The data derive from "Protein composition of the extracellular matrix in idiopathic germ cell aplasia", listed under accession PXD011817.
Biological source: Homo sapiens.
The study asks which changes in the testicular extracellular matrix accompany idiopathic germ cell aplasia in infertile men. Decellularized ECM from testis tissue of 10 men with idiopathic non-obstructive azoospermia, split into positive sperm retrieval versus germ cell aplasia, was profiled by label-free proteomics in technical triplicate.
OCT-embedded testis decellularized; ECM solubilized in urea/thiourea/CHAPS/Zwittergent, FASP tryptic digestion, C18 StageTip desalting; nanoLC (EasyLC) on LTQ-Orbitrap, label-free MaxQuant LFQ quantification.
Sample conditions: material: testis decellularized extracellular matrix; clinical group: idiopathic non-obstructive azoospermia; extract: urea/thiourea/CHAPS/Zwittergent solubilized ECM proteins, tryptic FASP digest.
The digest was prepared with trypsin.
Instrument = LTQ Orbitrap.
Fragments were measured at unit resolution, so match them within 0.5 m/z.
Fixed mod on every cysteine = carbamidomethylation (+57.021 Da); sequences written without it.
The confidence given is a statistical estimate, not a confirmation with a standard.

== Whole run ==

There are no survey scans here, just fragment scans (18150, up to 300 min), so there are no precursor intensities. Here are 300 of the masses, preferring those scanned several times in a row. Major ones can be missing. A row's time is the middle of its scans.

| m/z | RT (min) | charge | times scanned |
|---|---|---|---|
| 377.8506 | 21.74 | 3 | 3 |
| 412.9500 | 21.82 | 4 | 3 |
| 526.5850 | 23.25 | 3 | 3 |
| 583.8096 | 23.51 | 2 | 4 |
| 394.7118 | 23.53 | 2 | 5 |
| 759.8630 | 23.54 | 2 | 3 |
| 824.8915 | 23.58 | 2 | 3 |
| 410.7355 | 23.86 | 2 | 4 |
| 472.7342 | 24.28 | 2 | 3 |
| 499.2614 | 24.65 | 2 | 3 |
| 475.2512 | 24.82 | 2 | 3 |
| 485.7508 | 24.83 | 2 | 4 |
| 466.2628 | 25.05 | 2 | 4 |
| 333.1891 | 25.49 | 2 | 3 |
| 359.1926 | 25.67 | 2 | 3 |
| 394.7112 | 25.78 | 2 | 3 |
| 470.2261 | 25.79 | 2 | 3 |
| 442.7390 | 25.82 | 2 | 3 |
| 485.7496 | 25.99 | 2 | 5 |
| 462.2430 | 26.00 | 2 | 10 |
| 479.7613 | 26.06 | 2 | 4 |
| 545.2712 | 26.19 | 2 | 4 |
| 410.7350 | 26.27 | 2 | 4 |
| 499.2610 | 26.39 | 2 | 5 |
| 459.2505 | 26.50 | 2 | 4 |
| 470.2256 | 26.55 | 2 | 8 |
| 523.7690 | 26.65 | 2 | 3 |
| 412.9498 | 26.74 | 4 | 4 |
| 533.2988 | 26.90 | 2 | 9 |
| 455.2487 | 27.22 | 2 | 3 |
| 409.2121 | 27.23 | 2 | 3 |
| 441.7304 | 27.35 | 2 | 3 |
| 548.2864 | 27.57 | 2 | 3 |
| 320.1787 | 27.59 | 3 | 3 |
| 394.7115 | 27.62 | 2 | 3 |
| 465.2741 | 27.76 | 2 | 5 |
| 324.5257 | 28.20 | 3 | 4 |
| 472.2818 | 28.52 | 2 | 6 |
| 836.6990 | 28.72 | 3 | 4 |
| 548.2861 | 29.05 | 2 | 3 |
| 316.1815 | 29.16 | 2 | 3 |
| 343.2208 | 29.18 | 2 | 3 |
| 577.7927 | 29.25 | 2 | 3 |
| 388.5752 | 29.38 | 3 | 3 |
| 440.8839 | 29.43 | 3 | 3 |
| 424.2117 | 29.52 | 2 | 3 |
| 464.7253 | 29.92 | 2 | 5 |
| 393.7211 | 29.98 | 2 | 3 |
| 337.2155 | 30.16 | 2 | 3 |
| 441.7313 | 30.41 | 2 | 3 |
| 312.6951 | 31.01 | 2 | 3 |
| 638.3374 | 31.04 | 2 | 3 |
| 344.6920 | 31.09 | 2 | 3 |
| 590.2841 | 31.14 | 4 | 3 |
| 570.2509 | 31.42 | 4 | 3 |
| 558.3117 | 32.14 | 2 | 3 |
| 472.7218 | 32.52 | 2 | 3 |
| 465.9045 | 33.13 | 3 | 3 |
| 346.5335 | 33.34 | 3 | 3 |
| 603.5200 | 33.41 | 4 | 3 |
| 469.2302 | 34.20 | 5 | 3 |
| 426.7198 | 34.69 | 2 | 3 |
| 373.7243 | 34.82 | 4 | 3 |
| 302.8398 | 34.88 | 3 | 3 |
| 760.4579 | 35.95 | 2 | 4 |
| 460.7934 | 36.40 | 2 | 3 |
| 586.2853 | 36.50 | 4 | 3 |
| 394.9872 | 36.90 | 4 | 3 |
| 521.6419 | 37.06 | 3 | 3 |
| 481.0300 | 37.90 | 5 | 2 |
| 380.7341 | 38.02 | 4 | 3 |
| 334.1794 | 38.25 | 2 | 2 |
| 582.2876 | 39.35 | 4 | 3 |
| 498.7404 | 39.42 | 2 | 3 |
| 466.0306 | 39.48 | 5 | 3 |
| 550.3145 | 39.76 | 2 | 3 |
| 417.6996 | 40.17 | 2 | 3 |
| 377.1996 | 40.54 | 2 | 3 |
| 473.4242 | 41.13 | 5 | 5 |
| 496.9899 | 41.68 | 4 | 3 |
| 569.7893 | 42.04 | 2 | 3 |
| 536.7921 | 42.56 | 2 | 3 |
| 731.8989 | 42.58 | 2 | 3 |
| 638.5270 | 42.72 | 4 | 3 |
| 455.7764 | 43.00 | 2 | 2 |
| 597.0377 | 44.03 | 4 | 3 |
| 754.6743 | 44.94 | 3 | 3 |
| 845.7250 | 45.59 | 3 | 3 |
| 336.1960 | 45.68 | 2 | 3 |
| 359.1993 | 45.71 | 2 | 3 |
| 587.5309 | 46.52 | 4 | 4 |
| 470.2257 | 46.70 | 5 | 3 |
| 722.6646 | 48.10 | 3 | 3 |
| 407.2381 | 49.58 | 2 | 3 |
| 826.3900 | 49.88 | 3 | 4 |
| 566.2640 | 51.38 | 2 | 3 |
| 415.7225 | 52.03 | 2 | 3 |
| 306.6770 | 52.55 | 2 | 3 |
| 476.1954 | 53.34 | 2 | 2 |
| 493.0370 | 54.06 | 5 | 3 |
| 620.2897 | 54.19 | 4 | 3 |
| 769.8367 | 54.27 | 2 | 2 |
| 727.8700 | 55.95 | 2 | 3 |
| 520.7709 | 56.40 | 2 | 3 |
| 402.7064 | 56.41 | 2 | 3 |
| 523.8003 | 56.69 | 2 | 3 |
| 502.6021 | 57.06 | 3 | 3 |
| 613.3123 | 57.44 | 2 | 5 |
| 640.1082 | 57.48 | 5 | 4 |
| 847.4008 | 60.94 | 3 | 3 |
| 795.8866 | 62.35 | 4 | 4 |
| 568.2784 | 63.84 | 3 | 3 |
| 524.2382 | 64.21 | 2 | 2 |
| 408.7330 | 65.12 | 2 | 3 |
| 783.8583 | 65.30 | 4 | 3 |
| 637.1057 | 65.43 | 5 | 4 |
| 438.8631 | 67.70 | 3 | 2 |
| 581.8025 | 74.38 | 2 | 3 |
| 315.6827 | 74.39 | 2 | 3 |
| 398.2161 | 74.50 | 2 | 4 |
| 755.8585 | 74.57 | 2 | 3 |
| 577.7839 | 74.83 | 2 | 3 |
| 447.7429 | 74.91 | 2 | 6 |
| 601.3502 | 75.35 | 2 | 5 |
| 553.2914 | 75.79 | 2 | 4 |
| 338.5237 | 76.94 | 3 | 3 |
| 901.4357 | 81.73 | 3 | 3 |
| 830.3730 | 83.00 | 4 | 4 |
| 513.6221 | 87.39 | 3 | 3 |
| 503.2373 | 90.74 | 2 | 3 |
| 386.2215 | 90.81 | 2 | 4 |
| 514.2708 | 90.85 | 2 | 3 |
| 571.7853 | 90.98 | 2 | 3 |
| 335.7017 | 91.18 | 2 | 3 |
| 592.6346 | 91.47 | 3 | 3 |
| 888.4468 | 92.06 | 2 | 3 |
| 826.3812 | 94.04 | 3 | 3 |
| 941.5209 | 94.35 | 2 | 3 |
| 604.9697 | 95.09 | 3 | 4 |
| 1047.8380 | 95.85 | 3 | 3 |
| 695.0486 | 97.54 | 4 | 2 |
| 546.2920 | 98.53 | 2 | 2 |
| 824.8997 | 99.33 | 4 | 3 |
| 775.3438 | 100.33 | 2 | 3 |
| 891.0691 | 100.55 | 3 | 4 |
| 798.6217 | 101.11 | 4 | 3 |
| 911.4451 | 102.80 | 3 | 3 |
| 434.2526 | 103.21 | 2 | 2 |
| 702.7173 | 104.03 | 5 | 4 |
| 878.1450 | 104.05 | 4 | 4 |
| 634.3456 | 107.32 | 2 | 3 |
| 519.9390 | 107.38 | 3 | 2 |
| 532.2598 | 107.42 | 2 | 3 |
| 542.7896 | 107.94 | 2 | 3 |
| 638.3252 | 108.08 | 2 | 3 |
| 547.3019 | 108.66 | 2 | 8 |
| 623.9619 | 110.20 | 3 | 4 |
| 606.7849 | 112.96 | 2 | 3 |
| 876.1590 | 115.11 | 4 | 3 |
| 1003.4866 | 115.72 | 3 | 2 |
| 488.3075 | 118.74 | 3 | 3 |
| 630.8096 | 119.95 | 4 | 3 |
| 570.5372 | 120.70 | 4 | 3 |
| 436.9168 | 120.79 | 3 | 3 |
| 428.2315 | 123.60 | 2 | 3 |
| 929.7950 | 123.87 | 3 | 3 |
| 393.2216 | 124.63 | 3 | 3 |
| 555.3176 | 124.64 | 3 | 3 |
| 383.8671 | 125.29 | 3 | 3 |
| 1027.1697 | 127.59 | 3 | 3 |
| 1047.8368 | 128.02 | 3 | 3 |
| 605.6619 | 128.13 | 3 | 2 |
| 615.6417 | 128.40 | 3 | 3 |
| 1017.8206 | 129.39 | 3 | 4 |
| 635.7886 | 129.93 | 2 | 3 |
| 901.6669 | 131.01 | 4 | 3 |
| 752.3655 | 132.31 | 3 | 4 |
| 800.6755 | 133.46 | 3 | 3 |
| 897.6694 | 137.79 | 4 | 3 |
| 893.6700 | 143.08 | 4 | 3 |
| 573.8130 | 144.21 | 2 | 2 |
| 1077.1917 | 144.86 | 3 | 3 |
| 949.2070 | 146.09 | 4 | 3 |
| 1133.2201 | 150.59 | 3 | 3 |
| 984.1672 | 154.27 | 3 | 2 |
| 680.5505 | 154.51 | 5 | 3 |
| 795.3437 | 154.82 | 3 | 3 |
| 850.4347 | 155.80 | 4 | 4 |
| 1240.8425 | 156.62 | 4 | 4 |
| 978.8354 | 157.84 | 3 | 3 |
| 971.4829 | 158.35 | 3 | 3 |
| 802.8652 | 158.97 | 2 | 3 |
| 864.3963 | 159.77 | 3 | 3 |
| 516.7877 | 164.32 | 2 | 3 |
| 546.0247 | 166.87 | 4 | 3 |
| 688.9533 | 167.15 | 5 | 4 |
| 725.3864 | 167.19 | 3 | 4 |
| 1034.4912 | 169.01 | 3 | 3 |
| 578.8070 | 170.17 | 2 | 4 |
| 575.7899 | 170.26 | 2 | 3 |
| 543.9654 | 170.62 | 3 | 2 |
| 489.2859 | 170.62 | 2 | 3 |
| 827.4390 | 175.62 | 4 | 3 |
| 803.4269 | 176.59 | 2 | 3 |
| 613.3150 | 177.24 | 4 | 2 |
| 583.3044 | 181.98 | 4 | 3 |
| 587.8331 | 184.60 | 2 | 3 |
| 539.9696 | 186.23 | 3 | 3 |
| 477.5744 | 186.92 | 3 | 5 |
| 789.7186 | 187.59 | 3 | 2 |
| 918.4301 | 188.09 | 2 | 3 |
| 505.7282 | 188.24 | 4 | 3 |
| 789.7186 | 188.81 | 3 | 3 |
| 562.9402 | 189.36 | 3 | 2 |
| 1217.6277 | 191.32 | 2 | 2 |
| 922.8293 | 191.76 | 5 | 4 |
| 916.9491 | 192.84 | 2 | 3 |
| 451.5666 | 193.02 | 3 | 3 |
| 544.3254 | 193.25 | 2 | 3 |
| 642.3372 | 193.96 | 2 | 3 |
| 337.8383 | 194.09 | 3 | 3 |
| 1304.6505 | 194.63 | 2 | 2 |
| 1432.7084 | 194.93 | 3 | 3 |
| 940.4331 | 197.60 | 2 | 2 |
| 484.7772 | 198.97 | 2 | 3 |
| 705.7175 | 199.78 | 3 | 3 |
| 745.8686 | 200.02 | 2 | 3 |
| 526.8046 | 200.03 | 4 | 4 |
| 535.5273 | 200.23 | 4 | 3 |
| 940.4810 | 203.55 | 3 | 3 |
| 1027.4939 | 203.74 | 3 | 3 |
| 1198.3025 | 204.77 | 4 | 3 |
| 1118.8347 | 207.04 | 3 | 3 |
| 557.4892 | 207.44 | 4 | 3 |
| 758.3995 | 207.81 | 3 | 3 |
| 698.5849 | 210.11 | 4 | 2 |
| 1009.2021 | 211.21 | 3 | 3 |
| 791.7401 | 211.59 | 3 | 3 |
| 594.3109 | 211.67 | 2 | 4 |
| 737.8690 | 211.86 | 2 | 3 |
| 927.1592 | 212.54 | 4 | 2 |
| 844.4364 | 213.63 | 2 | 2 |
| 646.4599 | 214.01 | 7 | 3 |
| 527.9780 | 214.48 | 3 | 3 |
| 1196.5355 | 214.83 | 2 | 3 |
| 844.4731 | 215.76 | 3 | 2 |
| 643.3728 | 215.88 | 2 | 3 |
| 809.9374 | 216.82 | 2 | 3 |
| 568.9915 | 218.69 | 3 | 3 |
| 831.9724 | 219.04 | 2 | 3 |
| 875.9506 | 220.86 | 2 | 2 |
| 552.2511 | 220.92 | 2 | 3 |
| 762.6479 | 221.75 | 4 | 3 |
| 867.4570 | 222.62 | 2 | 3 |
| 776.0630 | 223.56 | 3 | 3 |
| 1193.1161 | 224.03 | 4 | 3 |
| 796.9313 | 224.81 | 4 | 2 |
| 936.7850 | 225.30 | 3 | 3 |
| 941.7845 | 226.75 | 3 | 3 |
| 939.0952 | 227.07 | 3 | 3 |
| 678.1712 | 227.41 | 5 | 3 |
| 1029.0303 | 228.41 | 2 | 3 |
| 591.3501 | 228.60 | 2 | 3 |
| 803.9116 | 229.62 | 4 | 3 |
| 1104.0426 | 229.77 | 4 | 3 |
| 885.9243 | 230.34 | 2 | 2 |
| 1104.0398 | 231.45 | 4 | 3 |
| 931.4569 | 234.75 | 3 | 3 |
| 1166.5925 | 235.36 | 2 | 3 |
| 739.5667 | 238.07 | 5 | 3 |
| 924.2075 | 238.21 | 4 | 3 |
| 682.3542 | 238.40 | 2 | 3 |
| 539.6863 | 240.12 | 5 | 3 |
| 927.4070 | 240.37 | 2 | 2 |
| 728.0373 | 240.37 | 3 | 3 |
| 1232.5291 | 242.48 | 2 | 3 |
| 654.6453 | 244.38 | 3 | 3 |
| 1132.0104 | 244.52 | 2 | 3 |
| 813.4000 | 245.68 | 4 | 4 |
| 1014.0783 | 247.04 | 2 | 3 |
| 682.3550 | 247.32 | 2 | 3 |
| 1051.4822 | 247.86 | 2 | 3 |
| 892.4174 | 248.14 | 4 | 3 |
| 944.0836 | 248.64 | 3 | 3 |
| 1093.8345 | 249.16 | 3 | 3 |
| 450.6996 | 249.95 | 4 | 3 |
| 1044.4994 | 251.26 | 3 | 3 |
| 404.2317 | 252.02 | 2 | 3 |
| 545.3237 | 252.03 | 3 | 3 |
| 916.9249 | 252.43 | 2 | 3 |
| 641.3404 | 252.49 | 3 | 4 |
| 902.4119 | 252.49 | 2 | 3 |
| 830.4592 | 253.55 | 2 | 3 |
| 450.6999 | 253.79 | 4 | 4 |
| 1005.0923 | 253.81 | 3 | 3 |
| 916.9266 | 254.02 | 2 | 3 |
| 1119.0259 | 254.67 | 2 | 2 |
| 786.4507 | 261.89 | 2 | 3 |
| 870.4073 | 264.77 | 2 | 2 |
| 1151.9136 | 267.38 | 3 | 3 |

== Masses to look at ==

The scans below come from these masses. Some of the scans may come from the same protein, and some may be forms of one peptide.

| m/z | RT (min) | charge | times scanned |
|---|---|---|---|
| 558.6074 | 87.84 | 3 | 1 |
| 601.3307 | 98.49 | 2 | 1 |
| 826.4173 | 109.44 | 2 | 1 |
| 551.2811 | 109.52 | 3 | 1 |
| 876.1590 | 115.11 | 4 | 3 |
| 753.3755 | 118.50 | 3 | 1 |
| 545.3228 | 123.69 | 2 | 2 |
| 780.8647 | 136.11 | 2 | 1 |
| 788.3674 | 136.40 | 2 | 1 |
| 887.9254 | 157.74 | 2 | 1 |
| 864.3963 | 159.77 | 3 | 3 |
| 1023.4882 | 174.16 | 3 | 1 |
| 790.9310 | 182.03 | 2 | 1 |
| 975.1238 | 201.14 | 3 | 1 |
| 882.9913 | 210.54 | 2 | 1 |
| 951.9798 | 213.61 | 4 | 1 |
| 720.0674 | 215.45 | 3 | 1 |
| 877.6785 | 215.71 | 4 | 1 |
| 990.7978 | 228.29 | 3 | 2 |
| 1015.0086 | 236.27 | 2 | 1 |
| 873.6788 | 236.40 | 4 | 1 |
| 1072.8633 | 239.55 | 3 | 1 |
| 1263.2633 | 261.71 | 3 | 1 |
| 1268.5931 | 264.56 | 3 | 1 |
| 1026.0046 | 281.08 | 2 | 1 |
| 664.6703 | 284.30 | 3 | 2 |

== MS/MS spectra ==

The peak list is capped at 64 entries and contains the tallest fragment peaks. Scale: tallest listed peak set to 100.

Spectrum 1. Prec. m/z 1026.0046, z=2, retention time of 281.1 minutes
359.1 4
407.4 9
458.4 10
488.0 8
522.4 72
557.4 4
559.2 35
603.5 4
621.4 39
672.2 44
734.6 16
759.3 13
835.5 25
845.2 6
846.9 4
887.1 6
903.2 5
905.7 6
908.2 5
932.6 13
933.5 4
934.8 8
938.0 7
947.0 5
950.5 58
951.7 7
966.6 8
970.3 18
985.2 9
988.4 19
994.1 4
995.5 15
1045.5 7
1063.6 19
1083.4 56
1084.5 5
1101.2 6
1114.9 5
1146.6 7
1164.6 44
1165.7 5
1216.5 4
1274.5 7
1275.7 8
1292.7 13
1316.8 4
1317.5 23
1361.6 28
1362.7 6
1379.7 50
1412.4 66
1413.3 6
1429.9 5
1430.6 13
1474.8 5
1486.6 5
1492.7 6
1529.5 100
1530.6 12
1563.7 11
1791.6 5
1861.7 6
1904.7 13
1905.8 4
Ranking: {"(+43.01)-DAEEAISQTIDTIVDM(+15.99)IK": 0.90}
Source protein: Collagen alpha-1(VI) chain (COL6A1, P12109)
Peak labels:
359.1	b3
488.0	b4
522.4	y4
559.2	b5
621.4	y5
672.2	b6
759.3	b7
835.5	y7
846.9	y15 2+
938.0	y17-H2O 2+
947.0	y17 2+
950.5	y8
951.7	y8 isotope
970.3	b9-H2O
988.4	b9
1045.5	y9-H2O
1063.6	y9
1083.4	b10-H2O
1146.6	y10-H2O
1164.6	y10
1165.7	y10 isotope
1216.5	b11
1274.5	y11-H2O
1275.7	y11-NH3
1292.7	y11
1317.5	b12
1361.6	y12-H2O
1379.7	y12
1430.6	b13
1474.8	y13-H2O
1492.7	y13
1563.7	y14
1904.7	b17
1905.8	b17 isotope

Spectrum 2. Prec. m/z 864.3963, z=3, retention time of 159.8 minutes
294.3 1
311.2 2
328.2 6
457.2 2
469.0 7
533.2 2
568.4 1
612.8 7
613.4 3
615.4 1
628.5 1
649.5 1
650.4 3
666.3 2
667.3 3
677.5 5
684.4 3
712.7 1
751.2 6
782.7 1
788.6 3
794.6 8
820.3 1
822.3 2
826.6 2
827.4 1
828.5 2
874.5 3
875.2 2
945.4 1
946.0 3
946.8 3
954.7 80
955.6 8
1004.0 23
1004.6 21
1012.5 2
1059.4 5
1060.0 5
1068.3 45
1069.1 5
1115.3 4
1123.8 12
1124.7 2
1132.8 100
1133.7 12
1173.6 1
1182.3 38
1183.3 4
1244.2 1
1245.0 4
Ranking: {"NNVEQVCCSFECQPARGPP(+15.99)GLR": 0.50, "NNVEQVCCSFECQP(+15.99)ARGPPGLR": 0.10}
Source protein: Collagen alpha-1(VI) chain (COL6A1, P12109), if the peptide is right
Peak labels under the best match:
469.0	y9 2+
612.8	y11 2+
666.3	b6-H2O
667.3	b6-NH3
677.5	y12 2+
751.2	y13 2+
788.6	y20 3+
794.6	y14 2+
874.5	y15 2+
954.7	y16 2+
1004.0	y17 2+
1068.3	y18 2+
1123.8	y19-H2O 2+ or b19 2+
1132.8	y19 2+
1182.3	y20 2+

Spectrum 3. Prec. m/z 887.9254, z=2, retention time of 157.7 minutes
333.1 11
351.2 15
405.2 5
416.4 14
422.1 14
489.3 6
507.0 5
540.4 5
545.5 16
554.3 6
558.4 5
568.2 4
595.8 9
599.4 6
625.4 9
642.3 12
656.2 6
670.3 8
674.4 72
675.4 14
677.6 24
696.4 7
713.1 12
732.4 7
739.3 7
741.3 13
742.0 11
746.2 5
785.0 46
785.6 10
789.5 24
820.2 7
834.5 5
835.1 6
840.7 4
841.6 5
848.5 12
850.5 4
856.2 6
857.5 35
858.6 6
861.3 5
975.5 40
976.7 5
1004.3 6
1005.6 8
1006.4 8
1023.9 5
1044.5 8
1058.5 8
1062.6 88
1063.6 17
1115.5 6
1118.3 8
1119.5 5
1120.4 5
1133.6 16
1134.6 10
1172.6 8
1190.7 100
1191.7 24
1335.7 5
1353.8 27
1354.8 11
Ranking: {"(+43.01)-YSGAYGASVSDEELKR": 0.90}
Source protein: MICOS complex subunit MIC19 (CHCHD3, Q9NX63)
Peak labels:
333.1	b3-H2O
351.2	b3
405.2	b4-NH3
416.4	y3
422.1	b4
545.5	y4
558.4	y10-H2O 2+
568.2	b5-NH3
595.8	y11 2+
642.3	b6
674.4	y5
675.4	y5 isotope
677.6	y12 2+
713.1	y13 2+
741.3	y14 2+
785.0	y15 2+
789.5	y6
975.5	y8
976.7	y8 isotope
1044.5	y9-H2O
1062.6	y9
1063.6	y9 isotope
1133.6	y10
1134.6	y10 isotope
1172.6	y11-H2O
1190.7	y11
1191.7	y11 isotope
1335.7	y12-H2O
1353.8	y12
1354.8	y12 isotope

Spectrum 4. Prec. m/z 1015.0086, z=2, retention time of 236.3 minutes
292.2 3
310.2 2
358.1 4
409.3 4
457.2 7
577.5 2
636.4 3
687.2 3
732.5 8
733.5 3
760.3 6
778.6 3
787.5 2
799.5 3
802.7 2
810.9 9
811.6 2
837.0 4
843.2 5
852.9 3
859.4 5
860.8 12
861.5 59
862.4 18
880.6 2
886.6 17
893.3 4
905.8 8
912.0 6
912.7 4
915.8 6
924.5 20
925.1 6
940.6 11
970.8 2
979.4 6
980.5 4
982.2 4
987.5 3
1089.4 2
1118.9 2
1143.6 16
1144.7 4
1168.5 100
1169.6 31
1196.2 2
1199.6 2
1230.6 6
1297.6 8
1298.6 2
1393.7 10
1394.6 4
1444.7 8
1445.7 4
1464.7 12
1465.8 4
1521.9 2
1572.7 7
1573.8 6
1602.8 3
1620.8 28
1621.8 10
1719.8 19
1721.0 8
Ranking: {"DELVKFEPGQSYAGVVQY": 0.99}
Source protein: Collagen alpha-1(VI) chain (COL6A1, P12109)
Peak labels:
292.2	y2-H2O
310.2	y2
358.1	b3
409.3	y3
457.2	b4
636.4	y6
732.5	b6
733.5	b6 isotope
799.5	y7
810.9	b15 2+
860.8	b16 2+
861.5	b7
862.4	b7 isotope
886.6	y8
924.5	b17 2+
940.6	b8-H2O
987.5	a9
1143.6	b10
1144.7	b10 isotope
1168.5	y11
1169.6	y11 isotope
1230.6	b11
1297.6	y12
1298.6	y12 isotope
1393.7	b12
1394.6	b12 isotope
1444.7	y13
1445.7	y13 isotope
1464.7	b13
1465.8	b13 isotope
1572.7	y14
1573.8	y14 isotope
1602.8	b15-H2O
1620.8	b15
1621.8	b15 isotope
1719.8	b16
1721.0	b16 isotope

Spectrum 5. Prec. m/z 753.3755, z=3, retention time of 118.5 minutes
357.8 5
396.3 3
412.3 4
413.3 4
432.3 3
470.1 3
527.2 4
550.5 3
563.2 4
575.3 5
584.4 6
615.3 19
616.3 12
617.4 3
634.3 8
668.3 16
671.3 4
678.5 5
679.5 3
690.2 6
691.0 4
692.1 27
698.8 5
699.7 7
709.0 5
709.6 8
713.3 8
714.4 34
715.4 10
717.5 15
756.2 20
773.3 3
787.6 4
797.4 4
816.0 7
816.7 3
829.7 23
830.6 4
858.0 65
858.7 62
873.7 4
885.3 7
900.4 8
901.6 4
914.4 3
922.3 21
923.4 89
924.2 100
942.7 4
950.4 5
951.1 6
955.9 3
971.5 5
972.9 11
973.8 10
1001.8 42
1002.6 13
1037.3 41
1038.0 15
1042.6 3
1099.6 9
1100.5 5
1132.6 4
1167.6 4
Ranking: {"GQAGVMGFP(+15.99)GP(+15.99)KGAAGEPGKAGER": 0.75}
Source protein: Collagen alpha-1(I) chain (COL1A1, P02452), if the peptide is right
Peak labels:
432.3	y4
527.2	b6-NH3
550.5	y12 2+
668.3	y21 3+
692.1	y22 3+
714.4	y7
715.4	y7 isotope
756.2	y16 2+
829.7	y17 2+
858.0	y18 2+
923.4	y19 2+
971.5	y10
972.9	y20 2+
1001.8	y21 2+
1037.3	y22 2+
1099.6	y12
1100.5	y12 isotope

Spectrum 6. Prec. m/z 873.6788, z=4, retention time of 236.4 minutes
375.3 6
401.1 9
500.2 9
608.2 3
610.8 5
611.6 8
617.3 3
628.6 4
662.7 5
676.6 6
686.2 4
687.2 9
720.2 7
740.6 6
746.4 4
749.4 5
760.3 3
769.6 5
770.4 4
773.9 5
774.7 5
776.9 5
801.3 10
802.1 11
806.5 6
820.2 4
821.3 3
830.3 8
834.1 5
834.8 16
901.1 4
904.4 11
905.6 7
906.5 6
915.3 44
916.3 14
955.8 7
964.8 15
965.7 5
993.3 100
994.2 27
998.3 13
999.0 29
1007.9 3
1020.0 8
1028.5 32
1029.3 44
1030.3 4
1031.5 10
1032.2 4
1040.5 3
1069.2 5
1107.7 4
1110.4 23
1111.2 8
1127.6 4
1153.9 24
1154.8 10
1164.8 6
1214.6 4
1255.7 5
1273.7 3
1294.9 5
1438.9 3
Ranking: {"(+43.01)-DELVKFEPGQSYAGVVQYSHSQMQEHVSLR": 0.85}
Source protein: Collagen alpha-1(VI) chain (COL6A1, P12109)
Peak labels:
375.3	y3
401.1	b3
500.2	b4
801.3	y13 2+
904.4	b7
905.6	b7 isotope
915.3	y15 2+
964.8	y16 2+
993.3	y17 2+
998.3	y26 3+
1028.5	y18 2+
1031.5	y27 3+
1040.5	b9-H2O
1110.4	y19 2+
1127.6	y9
1153.9	y20 2+
1214.6	y10
1273.7	b11
1294.9	y23 2+

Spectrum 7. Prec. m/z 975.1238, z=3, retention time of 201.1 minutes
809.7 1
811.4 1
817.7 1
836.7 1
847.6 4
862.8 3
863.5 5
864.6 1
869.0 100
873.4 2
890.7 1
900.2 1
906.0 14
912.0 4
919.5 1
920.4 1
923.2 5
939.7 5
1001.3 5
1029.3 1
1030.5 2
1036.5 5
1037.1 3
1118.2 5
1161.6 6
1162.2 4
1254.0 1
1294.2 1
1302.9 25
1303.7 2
Ranking: {"(+43.01)-FEPGQSYAGVVQYSHSQM(+15.99)QEHVSLR": 0.35}
Source protein: Collagen alpha-1(VI) chain (COL6A1, P12109), if the peptide is right
Peak labels:
847.6	b15 2+
869.0	y23 3+
873.4	y14 2+
1001.3	y17 2+
1036.5	y18 2+
1118.2	y19 2+
1302.9	y23 2+

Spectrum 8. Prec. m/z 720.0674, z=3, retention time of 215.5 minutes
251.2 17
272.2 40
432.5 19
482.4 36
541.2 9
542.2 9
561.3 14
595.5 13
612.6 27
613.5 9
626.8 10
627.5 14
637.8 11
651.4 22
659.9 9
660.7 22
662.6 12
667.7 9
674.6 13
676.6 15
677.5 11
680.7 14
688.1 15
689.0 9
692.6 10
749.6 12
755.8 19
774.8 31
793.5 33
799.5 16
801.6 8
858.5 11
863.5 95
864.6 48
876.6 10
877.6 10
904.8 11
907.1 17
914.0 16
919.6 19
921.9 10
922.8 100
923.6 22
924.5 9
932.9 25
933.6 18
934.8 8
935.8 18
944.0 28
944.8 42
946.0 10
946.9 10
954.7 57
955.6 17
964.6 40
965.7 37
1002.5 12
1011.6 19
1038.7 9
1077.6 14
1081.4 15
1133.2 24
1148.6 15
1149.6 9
Ranking: {"HLGVK(+43.01)VFSVAITPDHLEPR": 0.85, "(+43.01)-HLGVKVFSVAITPDHLEPR": 0.05}
Source protein: Collagen alpha-1(VI) chain (COL6A1, P12109)
Peak labels under the best match:
251.2	b2
272.2	y2
432.5	y7 2+
561.3	b5-NH3
651.4	y5
674.6	y18 3+
688.1	b13-H2O 2+
863.5	y7
864.6	y7 isotope
876.6	y15 2+
944.0	b17 2+
954.7	y17 2+
964.6	y8
1077.6	y9
1148.6	y10
1149.6	y10 isotope

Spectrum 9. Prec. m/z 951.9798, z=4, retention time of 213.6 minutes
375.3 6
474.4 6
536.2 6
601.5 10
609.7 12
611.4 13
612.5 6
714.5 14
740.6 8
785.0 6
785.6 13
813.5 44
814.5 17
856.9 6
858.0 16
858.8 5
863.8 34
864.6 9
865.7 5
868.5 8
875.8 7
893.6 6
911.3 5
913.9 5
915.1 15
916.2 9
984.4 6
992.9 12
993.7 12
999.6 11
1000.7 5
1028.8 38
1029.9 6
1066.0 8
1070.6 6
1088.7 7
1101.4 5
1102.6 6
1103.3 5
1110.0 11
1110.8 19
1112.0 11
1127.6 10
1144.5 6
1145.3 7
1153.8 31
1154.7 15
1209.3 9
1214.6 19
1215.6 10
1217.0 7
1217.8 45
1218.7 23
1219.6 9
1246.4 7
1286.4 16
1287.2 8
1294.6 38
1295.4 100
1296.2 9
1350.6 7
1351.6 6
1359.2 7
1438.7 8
Compared with scan 6, the neutral mass is about 313.20 Da heavier. Shared peaks include scan 6's y9, y10, y15 2+, y17 2+, y18 2+, y19 2+, y20 2+ and y23 2+. Moved by the same mass: scan 6's b3 to 714.5 (b6 here), b4 to 813.5 (b7 here).
Ranking: {"LSRDELVKFEPGQSYAGVVQYSHSQMQEHVSLR": 0.99}
Source protein: Collagen alpha-1(VI) chain (COL6A1, P12109)
Peak labels:
375.3	y3
474.4	y4
601.5	b5
609.7	b10 2+
611.4	y5
612.5	y5 isotope
714.5	b6
740.6	y6
813.5	b7
814.5	b7 isotope
863.8	y23 3+
868.5	y7
875.8	b15 2+
911.3	b16 2+
915.1	y15 2+
992.9	y17 2+
999.6	y8
1000.7	y8 isotope
1028.8	y18 2+
1070.6	b9-H2O
1088.7	b9
1102.6	b20 2+
1110.0	y19 2+
1127.6	y9
1153.8	y20 2+
1214.6	y10
1215.6	y10 isotope
1217.8	b10 or y21 2+
1246.4	y22 2+
1294.6	y23 2+
1359.2	y24 2+
1438.7	y12

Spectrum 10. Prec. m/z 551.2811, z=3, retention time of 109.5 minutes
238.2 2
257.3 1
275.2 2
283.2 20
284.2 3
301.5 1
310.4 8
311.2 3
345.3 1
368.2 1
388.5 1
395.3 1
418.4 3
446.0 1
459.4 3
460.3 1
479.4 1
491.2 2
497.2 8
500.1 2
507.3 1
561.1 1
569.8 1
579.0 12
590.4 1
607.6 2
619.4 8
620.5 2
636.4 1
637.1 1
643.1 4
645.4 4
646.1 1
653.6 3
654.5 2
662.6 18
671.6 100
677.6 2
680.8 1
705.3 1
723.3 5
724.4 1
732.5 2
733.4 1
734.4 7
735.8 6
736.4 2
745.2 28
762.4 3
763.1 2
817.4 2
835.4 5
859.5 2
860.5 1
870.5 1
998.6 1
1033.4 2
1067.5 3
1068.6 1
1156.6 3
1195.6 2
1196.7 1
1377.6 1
Ranking: {"YFGKGTYTDCAIKK": 0.99}
Source protein: Collagen alpha-1(VI) chain (COL6A1, P12109)
Peak labels:
283.2	a2
310.4	y5 2+
311.2	b2
418.4	y7 2+
459.4	y4
460.3	y4 isotope
497.2	y13 3+
500.1	y8 2+
579.0	y10 2+
619.4	y5
620.5	y5 isotope
643.1	y11 2+
662.6	y12-H2O 2+
671.6	y12 2+
734.4	y6
745.2	y13 2+
817.4	b7
835.4	y7
1156.6	y10
1377.6	b12

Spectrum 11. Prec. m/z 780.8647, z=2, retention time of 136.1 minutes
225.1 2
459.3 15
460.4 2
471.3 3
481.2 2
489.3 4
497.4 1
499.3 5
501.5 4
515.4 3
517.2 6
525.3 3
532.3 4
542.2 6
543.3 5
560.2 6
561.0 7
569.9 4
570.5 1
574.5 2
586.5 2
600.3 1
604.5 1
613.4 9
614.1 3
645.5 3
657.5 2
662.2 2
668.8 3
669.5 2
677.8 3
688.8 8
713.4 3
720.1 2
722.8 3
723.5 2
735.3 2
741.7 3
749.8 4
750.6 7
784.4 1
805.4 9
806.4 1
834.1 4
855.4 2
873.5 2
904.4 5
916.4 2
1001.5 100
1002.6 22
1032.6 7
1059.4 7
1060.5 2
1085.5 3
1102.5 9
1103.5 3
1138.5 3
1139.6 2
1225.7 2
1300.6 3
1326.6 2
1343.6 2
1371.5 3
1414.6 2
Ranking: {"(+43.01)-YESHPVCADLQAK": 0.85}
Source protein: MICOS complex subunit MIC19 (CHCHD3, Q9NX63)
Peak labels:
459.3	y4
460.4	y4 isotope
501.5	y9 2+
532.3	a4
542.2	b4-H2O
560.2	b4
569.9	y10 2+
613.4	y11 2+
677.8	y12 2+
805.4	y7
806.4	y7 isotope
904.4	y8
916.4	b7
1001.5	y9
1002.6	y9 isotope
1102.5	b9
1103.5	b9 isotope
1225.7	y11
1343.6	b11
1414.6	b12

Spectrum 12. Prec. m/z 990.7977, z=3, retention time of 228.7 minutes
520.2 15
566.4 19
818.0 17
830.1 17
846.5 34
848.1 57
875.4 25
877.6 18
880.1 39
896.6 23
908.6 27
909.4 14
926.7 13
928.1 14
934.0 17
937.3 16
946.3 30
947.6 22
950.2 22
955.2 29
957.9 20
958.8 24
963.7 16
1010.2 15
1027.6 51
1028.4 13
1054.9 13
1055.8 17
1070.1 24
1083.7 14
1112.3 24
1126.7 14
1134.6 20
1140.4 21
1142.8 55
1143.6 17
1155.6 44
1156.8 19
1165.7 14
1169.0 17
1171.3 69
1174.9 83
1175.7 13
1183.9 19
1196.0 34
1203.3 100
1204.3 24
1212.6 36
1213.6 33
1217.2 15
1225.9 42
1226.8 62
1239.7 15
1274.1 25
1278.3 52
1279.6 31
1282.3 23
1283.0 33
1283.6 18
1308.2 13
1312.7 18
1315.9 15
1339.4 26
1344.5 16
Ranking: {"GPEGPQGPP(+15.99)GHQGPP(+15.99)GPDECEILDIIM(+15.99)K": 0.60}
Source protein: Collagen alpha-1(VI) chain (COL6A1, P12109), if the peptide is right
Peak labels:
520.2	y4
566.4	b6
846.5	b18 2+
880.1	y15 2+
908.6	y16 2+
1027.6	b11
1028.4	b11 isotope
1055.8	b21 2+
1112.3	b22 2+
1155.6	b12
1156.8	b12 isotope
1169.0	b23 2+
1174.9	y21 2+
1203.3	y22 2+
1212.6	b13
1213.6	b13 isotope
1217.2	b24-H2O 2+
1225.9	b24 2+
1279.6	y10
1283.0	b25 2+
1315.9	y24 2+
1339.4	b26 2+
1344.5	y25 2+

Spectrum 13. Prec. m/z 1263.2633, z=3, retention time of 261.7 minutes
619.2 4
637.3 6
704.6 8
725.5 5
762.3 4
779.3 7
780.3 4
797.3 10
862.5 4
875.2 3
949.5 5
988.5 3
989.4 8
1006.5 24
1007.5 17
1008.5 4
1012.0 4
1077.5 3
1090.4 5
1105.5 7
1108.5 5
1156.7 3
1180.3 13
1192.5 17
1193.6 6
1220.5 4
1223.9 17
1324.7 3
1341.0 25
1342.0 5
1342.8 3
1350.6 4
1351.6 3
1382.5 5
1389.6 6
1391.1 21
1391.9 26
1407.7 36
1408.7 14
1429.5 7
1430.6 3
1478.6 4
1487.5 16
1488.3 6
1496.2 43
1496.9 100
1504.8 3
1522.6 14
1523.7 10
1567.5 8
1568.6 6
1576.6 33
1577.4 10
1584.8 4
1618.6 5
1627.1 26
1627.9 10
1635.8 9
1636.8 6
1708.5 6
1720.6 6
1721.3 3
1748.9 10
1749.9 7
Ranking: {"CPDYTCPITFSSPADITILLDGSASVGSHNFDTTK": 0.99}
Source protein: Collagen alpha-1(VI) chain (COL6A1, P12109)
Peak labels:
619.2	b5-H2O
637.3	b5
704.6	y14 2+
725.5	y6
779.3	b6-H2O
780.3	b6-H2O isotope
797.3	b6
862.5	y7
949.5	y8
988.5	y9-H2O
1006.5	y9
1090.4	b9-H2O
1105.5	y10
1108.5	b9
1180.3	y23 2+
1192.5	y11
1193.6	y11 isotope
1223.9	y24 2+
1341.0	y26 2+
1350.6	y13
1351.6	y13 isotope
1389.6	y14-H2O
1391.1	y27 2+
1391.9	b26 2+
1407.7	y14
1408.7	y14 isotope
1429.5	b12
1430.6	b12 isotope
1496.2	y29 2+
1522.6	y15
1523.7	y15 isotope
1567.5	y30-H2O 2+
1576.6	y30 2+
1627.1	y31 2+
1635.8	y16
1636.8	y16 isotope
1708.5	y32 2+
1748.9	y17
1749.9	y17 isotope

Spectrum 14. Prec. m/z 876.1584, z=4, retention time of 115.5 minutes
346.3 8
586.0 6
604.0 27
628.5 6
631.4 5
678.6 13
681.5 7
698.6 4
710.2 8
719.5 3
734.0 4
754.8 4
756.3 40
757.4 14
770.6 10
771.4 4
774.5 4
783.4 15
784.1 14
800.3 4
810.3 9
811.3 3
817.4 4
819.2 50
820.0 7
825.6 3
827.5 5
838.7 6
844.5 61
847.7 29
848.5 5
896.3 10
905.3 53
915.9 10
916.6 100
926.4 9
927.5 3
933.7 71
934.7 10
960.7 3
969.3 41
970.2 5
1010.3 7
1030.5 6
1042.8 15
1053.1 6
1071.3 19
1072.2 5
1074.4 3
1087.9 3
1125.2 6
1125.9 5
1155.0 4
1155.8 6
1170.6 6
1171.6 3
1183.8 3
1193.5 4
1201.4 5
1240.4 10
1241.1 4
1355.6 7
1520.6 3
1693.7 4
Ranking: {"GAP(+15.99)GDRGEP(+15.99)GPP(+15.99)GPAGFAGPP(+15.99)GADGQPGAKGEP(+15.99)GDAGAK": 0.55, "GAP(+15.99)GDRGEP(+15.99)GPP(+15.99)GPAGFAGP(+15.99)PGADGQPGAKGEP(+15.99)GDAGAK": 0.10}
Source protein: Collagen alpha-1(I) chain (COL1A1, P02452), if the peptide is right
Peak labels under the best match:
346.3	y4
586.0	y13 2+
604.0	y20 3+
631.4	y7
678.6	y15 2+
681.5	b15 2+
710.2	b16 2+
756.3	b8
757.4	b8 isotope
770.6	y26 3+
783.4	b17 2+
817.4	y9
819.2	b18 2+
847.7	b19 2+ or y19-H2O 2+
905.3	y20 2+
916.6	y31 3+
926.4	b10
933.7	y21 2+
969.3	y22 2+
1042.8	y23 2+
1071.3	y24 2+
1155.0	y26 2+
1170.6	y13
1171.6	y13 isotope
1183.8	y27 2+
1193.5	b13
1240.4	y28 2+
1355.6	y15
1693.7	b19

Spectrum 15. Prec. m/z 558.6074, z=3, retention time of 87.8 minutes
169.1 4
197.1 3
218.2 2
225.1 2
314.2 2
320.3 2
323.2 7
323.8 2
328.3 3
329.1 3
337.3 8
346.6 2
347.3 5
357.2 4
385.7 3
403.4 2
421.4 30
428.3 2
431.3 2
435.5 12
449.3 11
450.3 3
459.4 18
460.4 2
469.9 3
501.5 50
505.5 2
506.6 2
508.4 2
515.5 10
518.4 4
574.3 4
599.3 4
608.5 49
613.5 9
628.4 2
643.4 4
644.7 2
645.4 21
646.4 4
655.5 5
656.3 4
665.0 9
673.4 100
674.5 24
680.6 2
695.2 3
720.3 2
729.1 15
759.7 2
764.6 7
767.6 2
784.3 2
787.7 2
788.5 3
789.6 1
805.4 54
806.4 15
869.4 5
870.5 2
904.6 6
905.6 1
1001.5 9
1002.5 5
Compared with scan 11, this peptide measures about 113.09 Da heavier. The peaks in common include that scan's y4, y7, y8, y9, y9 2+ and y11 2+. Moved by the same mass: that scan's b4 to 673.4 (b5 here).
Ranking: {"RYESHPVCADLQAK": 0.99}
Source protein: MICOS complex subunit MIC19 (CHCHD3, Q9NX63)
Peak labels:
218.2	y2
320.3	b2
323.2	y6 2+
337.3	b5 2+
385.7	b6 2+
421.4	a3
431.3	b3-H2O
435.5	b7 2+
449.3	b3
450.3	b3 isotope
459.4	y4
460.4	y4 isotope
501.5	y9 2+
515.5	b8 2+
574.3	y5
599.3	b10-H2O 2+
608.5	b10 2+
613.5	y11 2+
628.4	y6-NH3
645.4	y6
646.4	y6 isotope
665.0	b11 2+
673.4	b5
674.5	b5 isotope
729.1	b12 2+
764.6	b13 2+
805.4	y7
806.4	y7 isotope
869.4	b7
870.5	b7 isotope
904.6	y8
905.6	y8 isotope
1001.5	y9
1002.5	y9 isotope

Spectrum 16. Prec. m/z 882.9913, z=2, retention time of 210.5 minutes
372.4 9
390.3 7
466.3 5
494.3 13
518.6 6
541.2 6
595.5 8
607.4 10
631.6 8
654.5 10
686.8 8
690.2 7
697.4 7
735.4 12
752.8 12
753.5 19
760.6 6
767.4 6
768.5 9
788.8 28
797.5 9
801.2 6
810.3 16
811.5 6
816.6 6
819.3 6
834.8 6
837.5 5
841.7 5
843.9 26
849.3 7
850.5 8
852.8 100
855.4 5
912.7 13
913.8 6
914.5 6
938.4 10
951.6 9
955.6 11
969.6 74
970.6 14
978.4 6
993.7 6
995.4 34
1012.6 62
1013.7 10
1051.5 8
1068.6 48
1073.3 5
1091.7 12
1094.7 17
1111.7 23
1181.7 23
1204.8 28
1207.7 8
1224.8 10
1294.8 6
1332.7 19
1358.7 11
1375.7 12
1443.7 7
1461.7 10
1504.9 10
Ranking: unidentified

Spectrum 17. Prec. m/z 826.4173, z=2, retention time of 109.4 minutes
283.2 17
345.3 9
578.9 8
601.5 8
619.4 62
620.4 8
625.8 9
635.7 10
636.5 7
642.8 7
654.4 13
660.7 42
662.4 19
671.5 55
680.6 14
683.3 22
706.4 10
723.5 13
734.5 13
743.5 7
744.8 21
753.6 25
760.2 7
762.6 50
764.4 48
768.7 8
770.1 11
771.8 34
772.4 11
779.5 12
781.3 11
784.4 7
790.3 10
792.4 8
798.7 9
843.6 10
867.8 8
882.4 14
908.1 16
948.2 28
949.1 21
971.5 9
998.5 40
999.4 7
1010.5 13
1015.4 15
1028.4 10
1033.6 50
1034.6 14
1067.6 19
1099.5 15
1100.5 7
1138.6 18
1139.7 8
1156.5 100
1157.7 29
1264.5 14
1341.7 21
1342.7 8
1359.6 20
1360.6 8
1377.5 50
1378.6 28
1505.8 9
Same neutral mass as scan 10, in a different charge state and at about the same time. Recurring here: that scan's b12, y5, y6, y10, y10 2+, y11 2+ and y12 2+.
Ranking: {"YFGKGTYTDCAIKK": 0.99}
Source protein: Collagen alpha-1(VI) chain (COL6A1, P12109)
Peak labels:
283.2	a2
578.9	y10 2+
601.5	y5-H2O
619.4	y5
620.4	y5 isotope
642.8	y11 2+
654.4	b6
671.5	y12 2+
734.5	y6
753.6	b13 2+
998.5	y8
999.4	y8 isotope
1015.4	b9-H2O
1033.6	b9
1034.6	b9 isotope
1099.5	y9
1100.5	y9 isotope
1138.6	y10-H2O
1139.7	y10-H2O isotope
1156.5	y10
1157.7	y10 isotope
1264.5	b11
1341.7	y12
1342.7	y12 isotope
1359.6	b12-H2O
1377.5	b12
1378.6	b12 isotope
1505.8	b13

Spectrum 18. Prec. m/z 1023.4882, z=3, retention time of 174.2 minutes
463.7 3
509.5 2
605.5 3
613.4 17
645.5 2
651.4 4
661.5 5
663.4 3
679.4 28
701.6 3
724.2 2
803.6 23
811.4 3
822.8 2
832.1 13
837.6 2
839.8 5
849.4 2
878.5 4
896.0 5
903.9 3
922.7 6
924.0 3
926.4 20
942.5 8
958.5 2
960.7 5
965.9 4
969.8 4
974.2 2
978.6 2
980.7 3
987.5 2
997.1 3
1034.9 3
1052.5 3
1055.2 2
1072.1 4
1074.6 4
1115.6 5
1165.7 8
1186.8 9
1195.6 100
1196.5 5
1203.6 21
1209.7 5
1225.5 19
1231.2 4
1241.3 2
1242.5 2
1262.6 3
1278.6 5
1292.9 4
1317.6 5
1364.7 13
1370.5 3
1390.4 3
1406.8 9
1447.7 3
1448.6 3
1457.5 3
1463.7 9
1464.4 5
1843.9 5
Ranking: {"GLP(+15.99)GPP(+15.99)GAP(+15.99)GPQGFQGPPGEP(+15.99)GEPGASGPMGPR": 0.40}
Source protein: Collagen alpha-1(I) chain (COL1A1, P02452), if the peptide is right
Peak labels:
463.7	y10 2+
613.4	y13 2+
651.4	a8
679.4	b8
803.6	y17 2+
811.4	y9-H2O
832.1	y18 2+
849.4	b10
896.0	y19 2+
922.7	b20 2+
926.4	y10
1072.1	b23 2+
1074.6	b12
1186.8	y25-H2O 2+
1195.6	y25 2+
1225.5	y13
1231.2	y26 2+
1278.6	b14
1364.7	y29 2+
1406.8	b15
1447.7	b32 2+
1463.7	b16
1843.9	b20

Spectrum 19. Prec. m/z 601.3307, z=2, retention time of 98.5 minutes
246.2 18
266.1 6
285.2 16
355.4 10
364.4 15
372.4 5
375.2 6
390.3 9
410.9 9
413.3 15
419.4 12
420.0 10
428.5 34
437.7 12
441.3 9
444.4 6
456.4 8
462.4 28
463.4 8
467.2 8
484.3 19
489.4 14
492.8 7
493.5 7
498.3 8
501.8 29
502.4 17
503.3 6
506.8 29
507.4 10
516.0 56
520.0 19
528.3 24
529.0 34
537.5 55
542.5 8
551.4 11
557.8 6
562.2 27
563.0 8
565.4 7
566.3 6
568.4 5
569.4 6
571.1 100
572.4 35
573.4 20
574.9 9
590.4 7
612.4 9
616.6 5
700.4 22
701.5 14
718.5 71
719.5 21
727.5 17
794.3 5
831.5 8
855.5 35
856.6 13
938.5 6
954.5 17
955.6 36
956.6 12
Ranking: {"(+43.01)-GVFHQTVSRK": 0.85}
Source protein: Collagen alpha-1(VI) chain (COL6A1, P12109)
Peak labels:
285.2	y2-H2O
372.4	y3-H2O
390.3	y3
428.5	y7 2+
456.4	a4
484.3	b4
489.4	y4
551.4	y9 2+
590.4	y5
612.4	b5
700.4	y6-H2O
718.5	y6
719.5	y6 isotope
794.3	b7-H2O
855.5	y7
856.6	y7 isotope

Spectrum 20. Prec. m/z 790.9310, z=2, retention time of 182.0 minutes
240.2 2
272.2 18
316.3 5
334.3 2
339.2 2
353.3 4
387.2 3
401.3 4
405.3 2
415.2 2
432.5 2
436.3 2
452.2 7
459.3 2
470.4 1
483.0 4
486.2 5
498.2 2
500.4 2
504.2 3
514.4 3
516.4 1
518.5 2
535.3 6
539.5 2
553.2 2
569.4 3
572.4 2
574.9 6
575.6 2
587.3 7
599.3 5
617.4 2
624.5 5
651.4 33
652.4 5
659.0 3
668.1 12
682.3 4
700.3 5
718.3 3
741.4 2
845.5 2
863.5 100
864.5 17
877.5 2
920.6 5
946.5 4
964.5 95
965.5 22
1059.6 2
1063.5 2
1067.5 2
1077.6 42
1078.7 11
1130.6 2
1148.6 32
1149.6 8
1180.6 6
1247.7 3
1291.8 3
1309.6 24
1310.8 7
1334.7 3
Compared with scan 8, the neutral mass is about 577.33 Da lighter. The peaks in common include scan 8's y2, y5, y7, y8, y9 and y10.
Ranking: {"VFSVAITPDHLEPR": 0.99}
Source protein: Collagen alpha-1(VI) chain (COL6A1, P12109)
Peak labels:
272.2	y2
316.3	b3-H2O
334.3	b3
401.3	y3
415.2	b4-H2O
483.0	y8 2+
486.2	b5-H2O
504.2	b5
514.4	y4
574.9	y10 2+
599.3	b6-H2O
617.4	b6
624.5	y11 2+
651.4	y5
652.4	y5 isotope
668.1	y12 2+
700.3	b7-H2O
718.3	b7
863.5	y7
864.5	y7 isotope
946.5	y8-H2O
964.5	y8
965.5	y8 isotope
1059.6	y9-H2O
1067.5	b10
1077.6	y9
1078.7	y9 isotope
1130.6	y10-H2O
1148.6	y10
1149.6	y10 isotope
1180.6	b11
1247.7	y11
1291.8	b12-H2O
1309.6	b12
1310.8	b12 isotope
1334.7	y12

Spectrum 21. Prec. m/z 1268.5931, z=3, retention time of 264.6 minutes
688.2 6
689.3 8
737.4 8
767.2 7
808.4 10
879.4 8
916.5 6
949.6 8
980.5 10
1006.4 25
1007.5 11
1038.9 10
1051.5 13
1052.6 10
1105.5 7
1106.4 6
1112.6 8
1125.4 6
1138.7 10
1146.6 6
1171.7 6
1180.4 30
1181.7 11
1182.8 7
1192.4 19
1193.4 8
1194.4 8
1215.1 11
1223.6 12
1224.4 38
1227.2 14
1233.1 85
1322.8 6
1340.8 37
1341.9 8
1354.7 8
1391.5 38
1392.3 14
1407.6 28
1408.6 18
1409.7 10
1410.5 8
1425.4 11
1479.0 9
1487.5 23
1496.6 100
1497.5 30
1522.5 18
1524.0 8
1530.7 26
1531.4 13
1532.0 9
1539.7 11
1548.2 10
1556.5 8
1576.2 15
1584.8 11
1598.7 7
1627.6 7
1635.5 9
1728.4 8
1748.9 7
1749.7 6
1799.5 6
Ranking: {"CP(+15.99)DYTCPITFSSPADITILLDGSASVGSHNFDTTK": 0.35}
Source protein: Collagen alpha-1(VI) chain (COL6A1, P12109), if the peptide is right
Peak labels:
1006.4	y9
1007.5	y9 isotope
1038.9	y20 2+
1105.5	y10
1180.4	y23 2+
1192.4	y11
1193.4	y11 isotope
1223.6	y24 2+
1340.8	y26 2+
1391.5	y27 2+
1407.6	y14
1408.6	y14 isotope
1496.6	y29 2+
1522.5	y15
1531.4	b29-H2O 2+
1576.2	y30 2+
1635.5	y16
1728.4	b32 2+ or b15
1748.9	y17
1749.7	y17 isotope

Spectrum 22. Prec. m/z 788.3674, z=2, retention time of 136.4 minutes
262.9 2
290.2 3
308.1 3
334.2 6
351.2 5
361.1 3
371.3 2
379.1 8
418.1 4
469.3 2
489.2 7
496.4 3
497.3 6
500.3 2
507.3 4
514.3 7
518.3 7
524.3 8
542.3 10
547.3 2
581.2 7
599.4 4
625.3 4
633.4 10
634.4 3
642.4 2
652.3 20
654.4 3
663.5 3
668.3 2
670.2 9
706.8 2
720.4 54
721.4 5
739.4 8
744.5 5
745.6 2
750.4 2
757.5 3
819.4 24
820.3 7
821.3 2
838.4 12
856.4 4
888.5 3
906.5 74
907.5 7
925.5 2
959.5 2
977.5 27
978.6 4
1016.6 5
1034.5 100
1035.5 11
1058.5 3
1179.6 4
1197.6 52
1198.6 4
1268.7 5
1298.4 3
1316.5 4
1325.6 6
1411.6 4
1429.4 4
Ranking: {"YSGAYGASVSDEELK": 0.99}
Source protein: MICOS complex subunit MIC19 (CHCHD3, Q9NX63)
Peak labels:
290.2	b3-H2O
308.1	b3
351.2	a4
361.1	b4-H2O
371.3	y3-H2O
379.1	b4
489.2	y9 2+
500.3	y4-H2O
514.3	a5
518.3	y4
524.3	b5-H2O
542.3	b5
581.2	b6-H2O
633.4	y5
634.4	y5 isotope
652.3	b7-H2O
663.5	y13 2+
670.2	b7
706.8	y14 2+
720.4	y6
721.4	y6 isotope
739.4	b8-H2O
757.5	b8
819.4	y7
820.3	y7 isotope
838.4	b9-H2O
856.4	b9
888.5	y8-H2O
906.5	y8
907.5	y8 isotope
925.5	b10-H2O
959.5	y9-H2O
977.5	y9
978.6	y9 isotope
1016.6	y10-H2O
1034.5	y10
1035.5	y10 isotope
1058.5	b11
1179.6	y11-H2O
1197.6	y11
1198.6	y11 isotope
1268.7	y12
1316.5	b13
1325.6	y13
1411.6	b14-H2O

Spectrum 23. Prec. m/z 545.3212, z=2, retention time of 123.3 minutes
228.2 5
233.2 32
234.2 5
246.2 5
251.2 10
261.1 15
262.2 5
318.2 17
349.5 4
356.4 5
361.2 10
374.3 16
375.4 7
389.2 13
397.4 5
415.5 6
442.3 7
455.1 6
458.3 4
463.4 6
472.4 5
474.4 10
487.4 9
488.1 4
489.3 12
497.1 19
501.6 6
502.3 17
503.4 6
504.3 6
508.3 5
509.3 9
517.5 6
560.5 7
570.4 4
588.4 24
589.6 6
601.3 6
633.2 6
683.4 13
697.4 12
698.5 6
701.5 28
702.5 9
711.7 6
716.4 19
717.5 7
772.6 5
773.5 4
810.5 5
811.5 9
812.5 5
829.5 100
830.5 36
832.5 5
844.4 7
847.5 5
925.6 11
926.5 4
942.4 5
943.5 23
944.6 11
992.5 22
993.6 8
Ranking: {"PYGALVDKVK": 0.99}
Source protein: Collagen alpha-1(VI) chain (COL6A1, P12109)
Peak labels:
228.2	y2-H2O
233.2	a2
246.2	y2
261.1	b2
318.2	b3
361.2	a4
374.3	y3
389.2	b4
489.3	y4
497.1	y9 2+
502.3	b5
503.4	b5 isotope
570.4	y5-H2O
588.4	y5
589.6	y5 isotope
601.3	b6
683.4	y6-H2O
701.5	y6
702.5	y6 isotope
716.4	b7
717.5	b7 isotope
772.6	y7
811.5	y8-H2O
829.5	y8
830.5	y8 isotope
844.4	b8
925.6	b9-H2O
943.5	b9
944.6	b9 isotope
992.5	y9
993.6	y9 isotope

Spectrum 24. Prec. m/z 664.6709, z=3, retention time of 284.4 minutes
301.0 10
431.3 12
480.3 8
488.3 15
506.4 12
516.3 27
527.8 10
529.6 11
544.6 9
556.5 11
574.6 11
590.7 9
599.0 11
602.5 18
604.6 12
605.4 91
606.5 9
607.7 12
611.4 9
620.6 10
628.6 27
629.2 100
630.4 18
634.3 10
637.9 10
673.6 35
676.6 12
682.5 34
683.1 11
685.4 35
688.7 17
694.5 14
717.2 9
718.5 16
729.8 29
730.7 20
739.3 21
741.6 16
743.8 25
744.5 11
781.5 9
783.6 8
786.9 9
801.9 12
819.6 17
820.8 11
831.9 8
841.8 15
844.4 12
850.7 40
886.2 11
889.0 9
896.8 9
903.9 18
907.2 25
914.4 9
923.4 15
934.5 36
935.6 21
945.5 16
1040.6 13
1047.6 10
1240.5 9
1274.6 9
Ranking: {"DAEEAISQTIDTIVDMIK": 0.99}
Source protein: Collagen alpha-1(VI) chain (COL6A1, P12109)
Peak labels:
488.3	y4-H2O or a5
506.4	y4
516.3	b5
605.4	y5
606.5	y5 isotope
611.4	b6-H2O
629.2	b6
630.4	b6 isotope
637.9	b12 2+
673.6	y12-H2O 2+
682.5	y12 2+
685.4	b13-H2O 2+
694.5	b13 2+
718.5	y6
739.3	y13 2+
819.6	y7
844.4	b8
923.4	b17 2+
934.5	y8
935.6	y8 isotope
945.5	b9
1047.6	y9
1274.6	b12

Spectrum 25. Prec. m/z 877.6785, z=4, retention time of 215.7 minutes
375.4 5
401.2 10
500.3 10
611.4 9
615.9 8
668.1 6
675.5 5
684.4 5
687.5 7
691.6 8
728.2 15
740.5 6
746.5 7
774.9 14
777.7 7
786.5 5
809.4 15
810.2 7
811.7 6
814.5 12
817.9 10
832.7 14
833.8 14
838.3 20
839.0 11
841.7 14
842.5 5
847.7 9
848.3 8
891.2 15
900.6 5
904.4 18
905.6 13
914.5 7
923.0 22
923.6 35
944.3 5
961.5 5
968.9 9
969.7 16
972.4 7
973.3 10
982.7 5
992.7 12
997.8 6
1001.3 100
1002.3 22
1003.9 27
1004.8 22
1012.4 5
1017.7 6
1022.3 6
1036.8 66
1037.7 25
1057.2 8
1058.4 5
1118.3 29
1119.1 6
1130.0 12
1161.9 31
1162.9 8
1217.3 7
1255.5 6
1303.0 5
Relative to scan 6, this peptide measures about 16.00 Da heavier. Recurring here: that scan's b3, b4, b7 and y3. Shifted by that mass, divided by the ion's charge: scan 6's y13 2+ to 809.4, y15 2+ to 923.0, y16 2+ to 972.4, y17 2+ to 1001.3, y19 2+ to 1118.3.
Ranking: {"(+43.01)-DELVKFEPGQSYAGVVQYSHSQM(+15.99)QEHVSLR": 0.80}
Source protein: Collagen alpha-1(VI) chain (COL6A1, P12109), if the peptide is right
Peak labels:
375.4	y3
401.2	b3
500.3	b4
611.4	y5
615.9	y15 3+ or y10 2+
684.4	y11 2+
740.5	y6
774.9	y20 3+
809.4	y13 2+
832.7	b15 2+
904.4	b7
923.0	y15 2+
972.4	y16 2+
1001.3	y17 2+
1003.9	y26 3+
1036.8	y18 2+ or y27 3+
1118.3	y19 2+
1161.9	y20 2+
1255.5	b11-H2O

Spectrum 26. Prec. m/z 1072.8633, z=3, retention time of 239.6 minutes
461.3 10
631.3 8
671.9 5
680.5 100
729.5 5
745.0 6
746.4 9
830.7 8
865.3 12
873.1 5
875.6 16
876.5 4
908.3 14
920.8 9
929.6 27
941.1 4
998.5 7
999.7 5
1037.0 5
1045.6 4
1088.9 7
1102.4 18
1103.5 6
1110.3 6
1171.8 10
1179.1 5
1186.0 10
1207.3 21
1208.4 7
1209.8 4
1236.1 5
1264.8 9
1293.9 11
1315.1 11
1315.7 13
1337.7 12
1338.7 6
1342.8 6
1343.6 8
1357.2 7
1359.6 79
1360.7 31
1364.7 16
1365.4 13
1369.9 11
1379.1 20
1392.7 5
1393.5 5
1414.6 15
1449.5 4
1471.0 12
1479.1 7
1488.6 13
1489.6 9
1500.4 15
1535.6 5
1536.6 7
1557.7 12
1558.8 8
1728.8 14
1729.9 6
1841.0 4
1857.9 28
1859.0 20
Ranking: {"YLIVVTDGHPLEGYK(+43.01)EPCGGLEDAVNEAK": 0.90}
Source protein: Collagen alpha-1(VI) chain (COL6A1, P12109)
Peak labels:
461.3	y4 or a4
631.3	y6
680.5	y13 2+
745.0	y14 2+
746.4	y7
865.3	b15 2+
875.6	y8
876.5	y8 isotope
929.6	b16 2+
998.5	b9
999.7	b9 isotope
1045.6	y10
1102.4	y11
1103.5	y11 isotope
1171.8	b21 2+
1207.3	y22 2+
1236.1	b22 2+
1264.8	y23 2+
1293.9	b23 2+
1315.1	y24 2+
1337.7	b12
1338.7	b12 isotope
1359.6	y13
1360.7	y13 isotope
1364.7	y25 2+
1369.9	b25-H2O 2+
1379.1	b25 2+
1414.6	y26 2+
1471.0	y27 2+
1488.6	y14
1489.6	y14 isotope
1500.4	b27 2+
1535.6	b28 2+
1557.7	b14
1558.8	b14 isotope
1728.8	b15
1729.9	b15 isotope
1857.9	b16
1859.0	b16 isotope

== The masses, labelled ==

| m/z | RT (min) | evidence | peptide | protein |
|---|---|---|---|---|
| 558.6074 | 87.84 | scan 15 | RYESHPVCADLQAK | CHCHD3 |
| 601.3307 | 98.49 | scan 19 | (+43.01)-GVFHQTVSRK | COL6A1 |
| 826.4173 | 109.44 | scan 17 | YFGKGTYTDCAIKK | COL6A1 |
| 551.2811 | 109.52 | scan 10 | YFGKGTYTDCAIKK | COL6A1 |
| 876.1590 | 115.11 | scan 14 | GAP(+15.99)GDRGEP(+15.99)GPP(+15.99)GPAGFAGPP(+15.99)GADGQPGAKGEP(+15.99)GDAGAK (uncertain) | COL1A1, if the peptide is right |
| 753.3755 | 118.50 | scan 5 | GQAGVMGFP(+15.99)GP(+15.99)KGAAGEPGKAGER (uncertain) | COL1A1, if the peptide is right |
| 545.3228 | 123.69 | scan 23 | PYGALVDKVK | COL6A1 |
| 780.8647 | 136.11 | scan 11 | (+43.01)-YESHPVCADLQAK | CHCHD3 |
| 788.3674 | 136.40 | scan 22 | YSGAYGASVSDEELK | CHCHD3 |
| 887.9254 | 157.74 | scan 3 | (+43.01)-YSGAYGASVSDEELKR | CHCHD3 |
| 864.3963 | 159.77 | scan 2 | NNVEQVCCSFECQPARGPP(+15.99)GLR (uncertain) | COL6A1, if the peptide is right |
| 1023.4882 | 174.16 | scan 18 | GLP(+15.99)GPP(+15.99)GAP(+15.99)GPQGFQGPPGEP(+15.99)GEPGASGPMGPR (only a guess) | COL1A1, if the peptide is right |
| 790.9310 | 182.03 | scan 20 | VFSVAITPDHLEPR | COL6A1 |
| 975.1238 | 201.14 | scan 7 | (+43.01)-FEPGQSYAGVVQYSHSQM(+15.99)QEHVSLR (only a guess) | COL6A1, if the peptide is right |
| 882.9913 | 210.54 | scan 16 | unknown | - |
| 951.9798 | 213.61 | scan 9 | LSRDELVKFEPGQSYAGVVQYSHSQMQEHVSLR | COL6A1 |
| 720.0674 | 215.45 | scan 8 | HLGVK(+43.01)VFSVAITPDHLEPR (site uncertain) | COL6A1 |
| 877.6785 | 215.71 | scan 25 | (+43.01)-DELVKFEPGQSYAGVVQYSHSQM(+15.99)QEHVSLR (uncertain) | COL6A1, if the peptide is right |
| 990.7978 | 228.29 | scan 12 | GPEGPQGPP(+15.99)GHQGPP(+15.99)GPDECEILDIIM(+15.99)K (uncertain) | COL6A1, if the peptide is right |
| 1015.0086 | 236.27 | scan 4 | DELVKFEPGQSYAGVVQY | COL6A1 |
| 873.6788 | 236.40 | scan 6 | (+43.01)-DELVKFEPGQSYAGVVQYSHSQMQEHVSLR | COL6A1 |
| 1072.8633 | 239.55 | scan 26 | YLIVVTDGHPLEGYK(+43.01)EPCGGLEDAVNEAK | COL6A1 |
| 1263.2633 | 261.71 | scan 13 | CPDYTCPITFSSPADITILLDGSASVGSHNFDTTK | COL6A1 |
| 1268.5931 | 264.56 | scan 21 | CP(+15.99)DYTCPITFSSPADITILLDGSASVGSHNFDTTK (only a guess) | COL6A1, if the peptide is right |
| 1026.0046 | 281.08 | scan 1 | (+43.01)-DAEEAISQTIDTIVDM(+15.99)IK | COL6A1 |
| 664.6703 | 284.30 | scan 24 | DAEEAISQTIDTIVDMIK | COL6A1 |

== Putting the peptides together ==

- Scans 1, 4, 6, 8, 9, 10, 13, 17, 19, 20, 23, 24 and 26: 11 peptides of Collagen alpha-1(VI) chain (COL6A1, P12109). These scans cover residues 54-63, 122-135, 152-199, 223-240, 645-677, 815-849 and 1015-1024 of its 1028 residues. Scans 2, 7, 12, 21 and 25 may belong here too.
- Scans 3, 11, 15 and 22: 4 peptides of MICOS complex subunit MIC19 (CHCHD3, Q9NX63). These scans cover residues 49-64 and 176-189 of its 227 residues.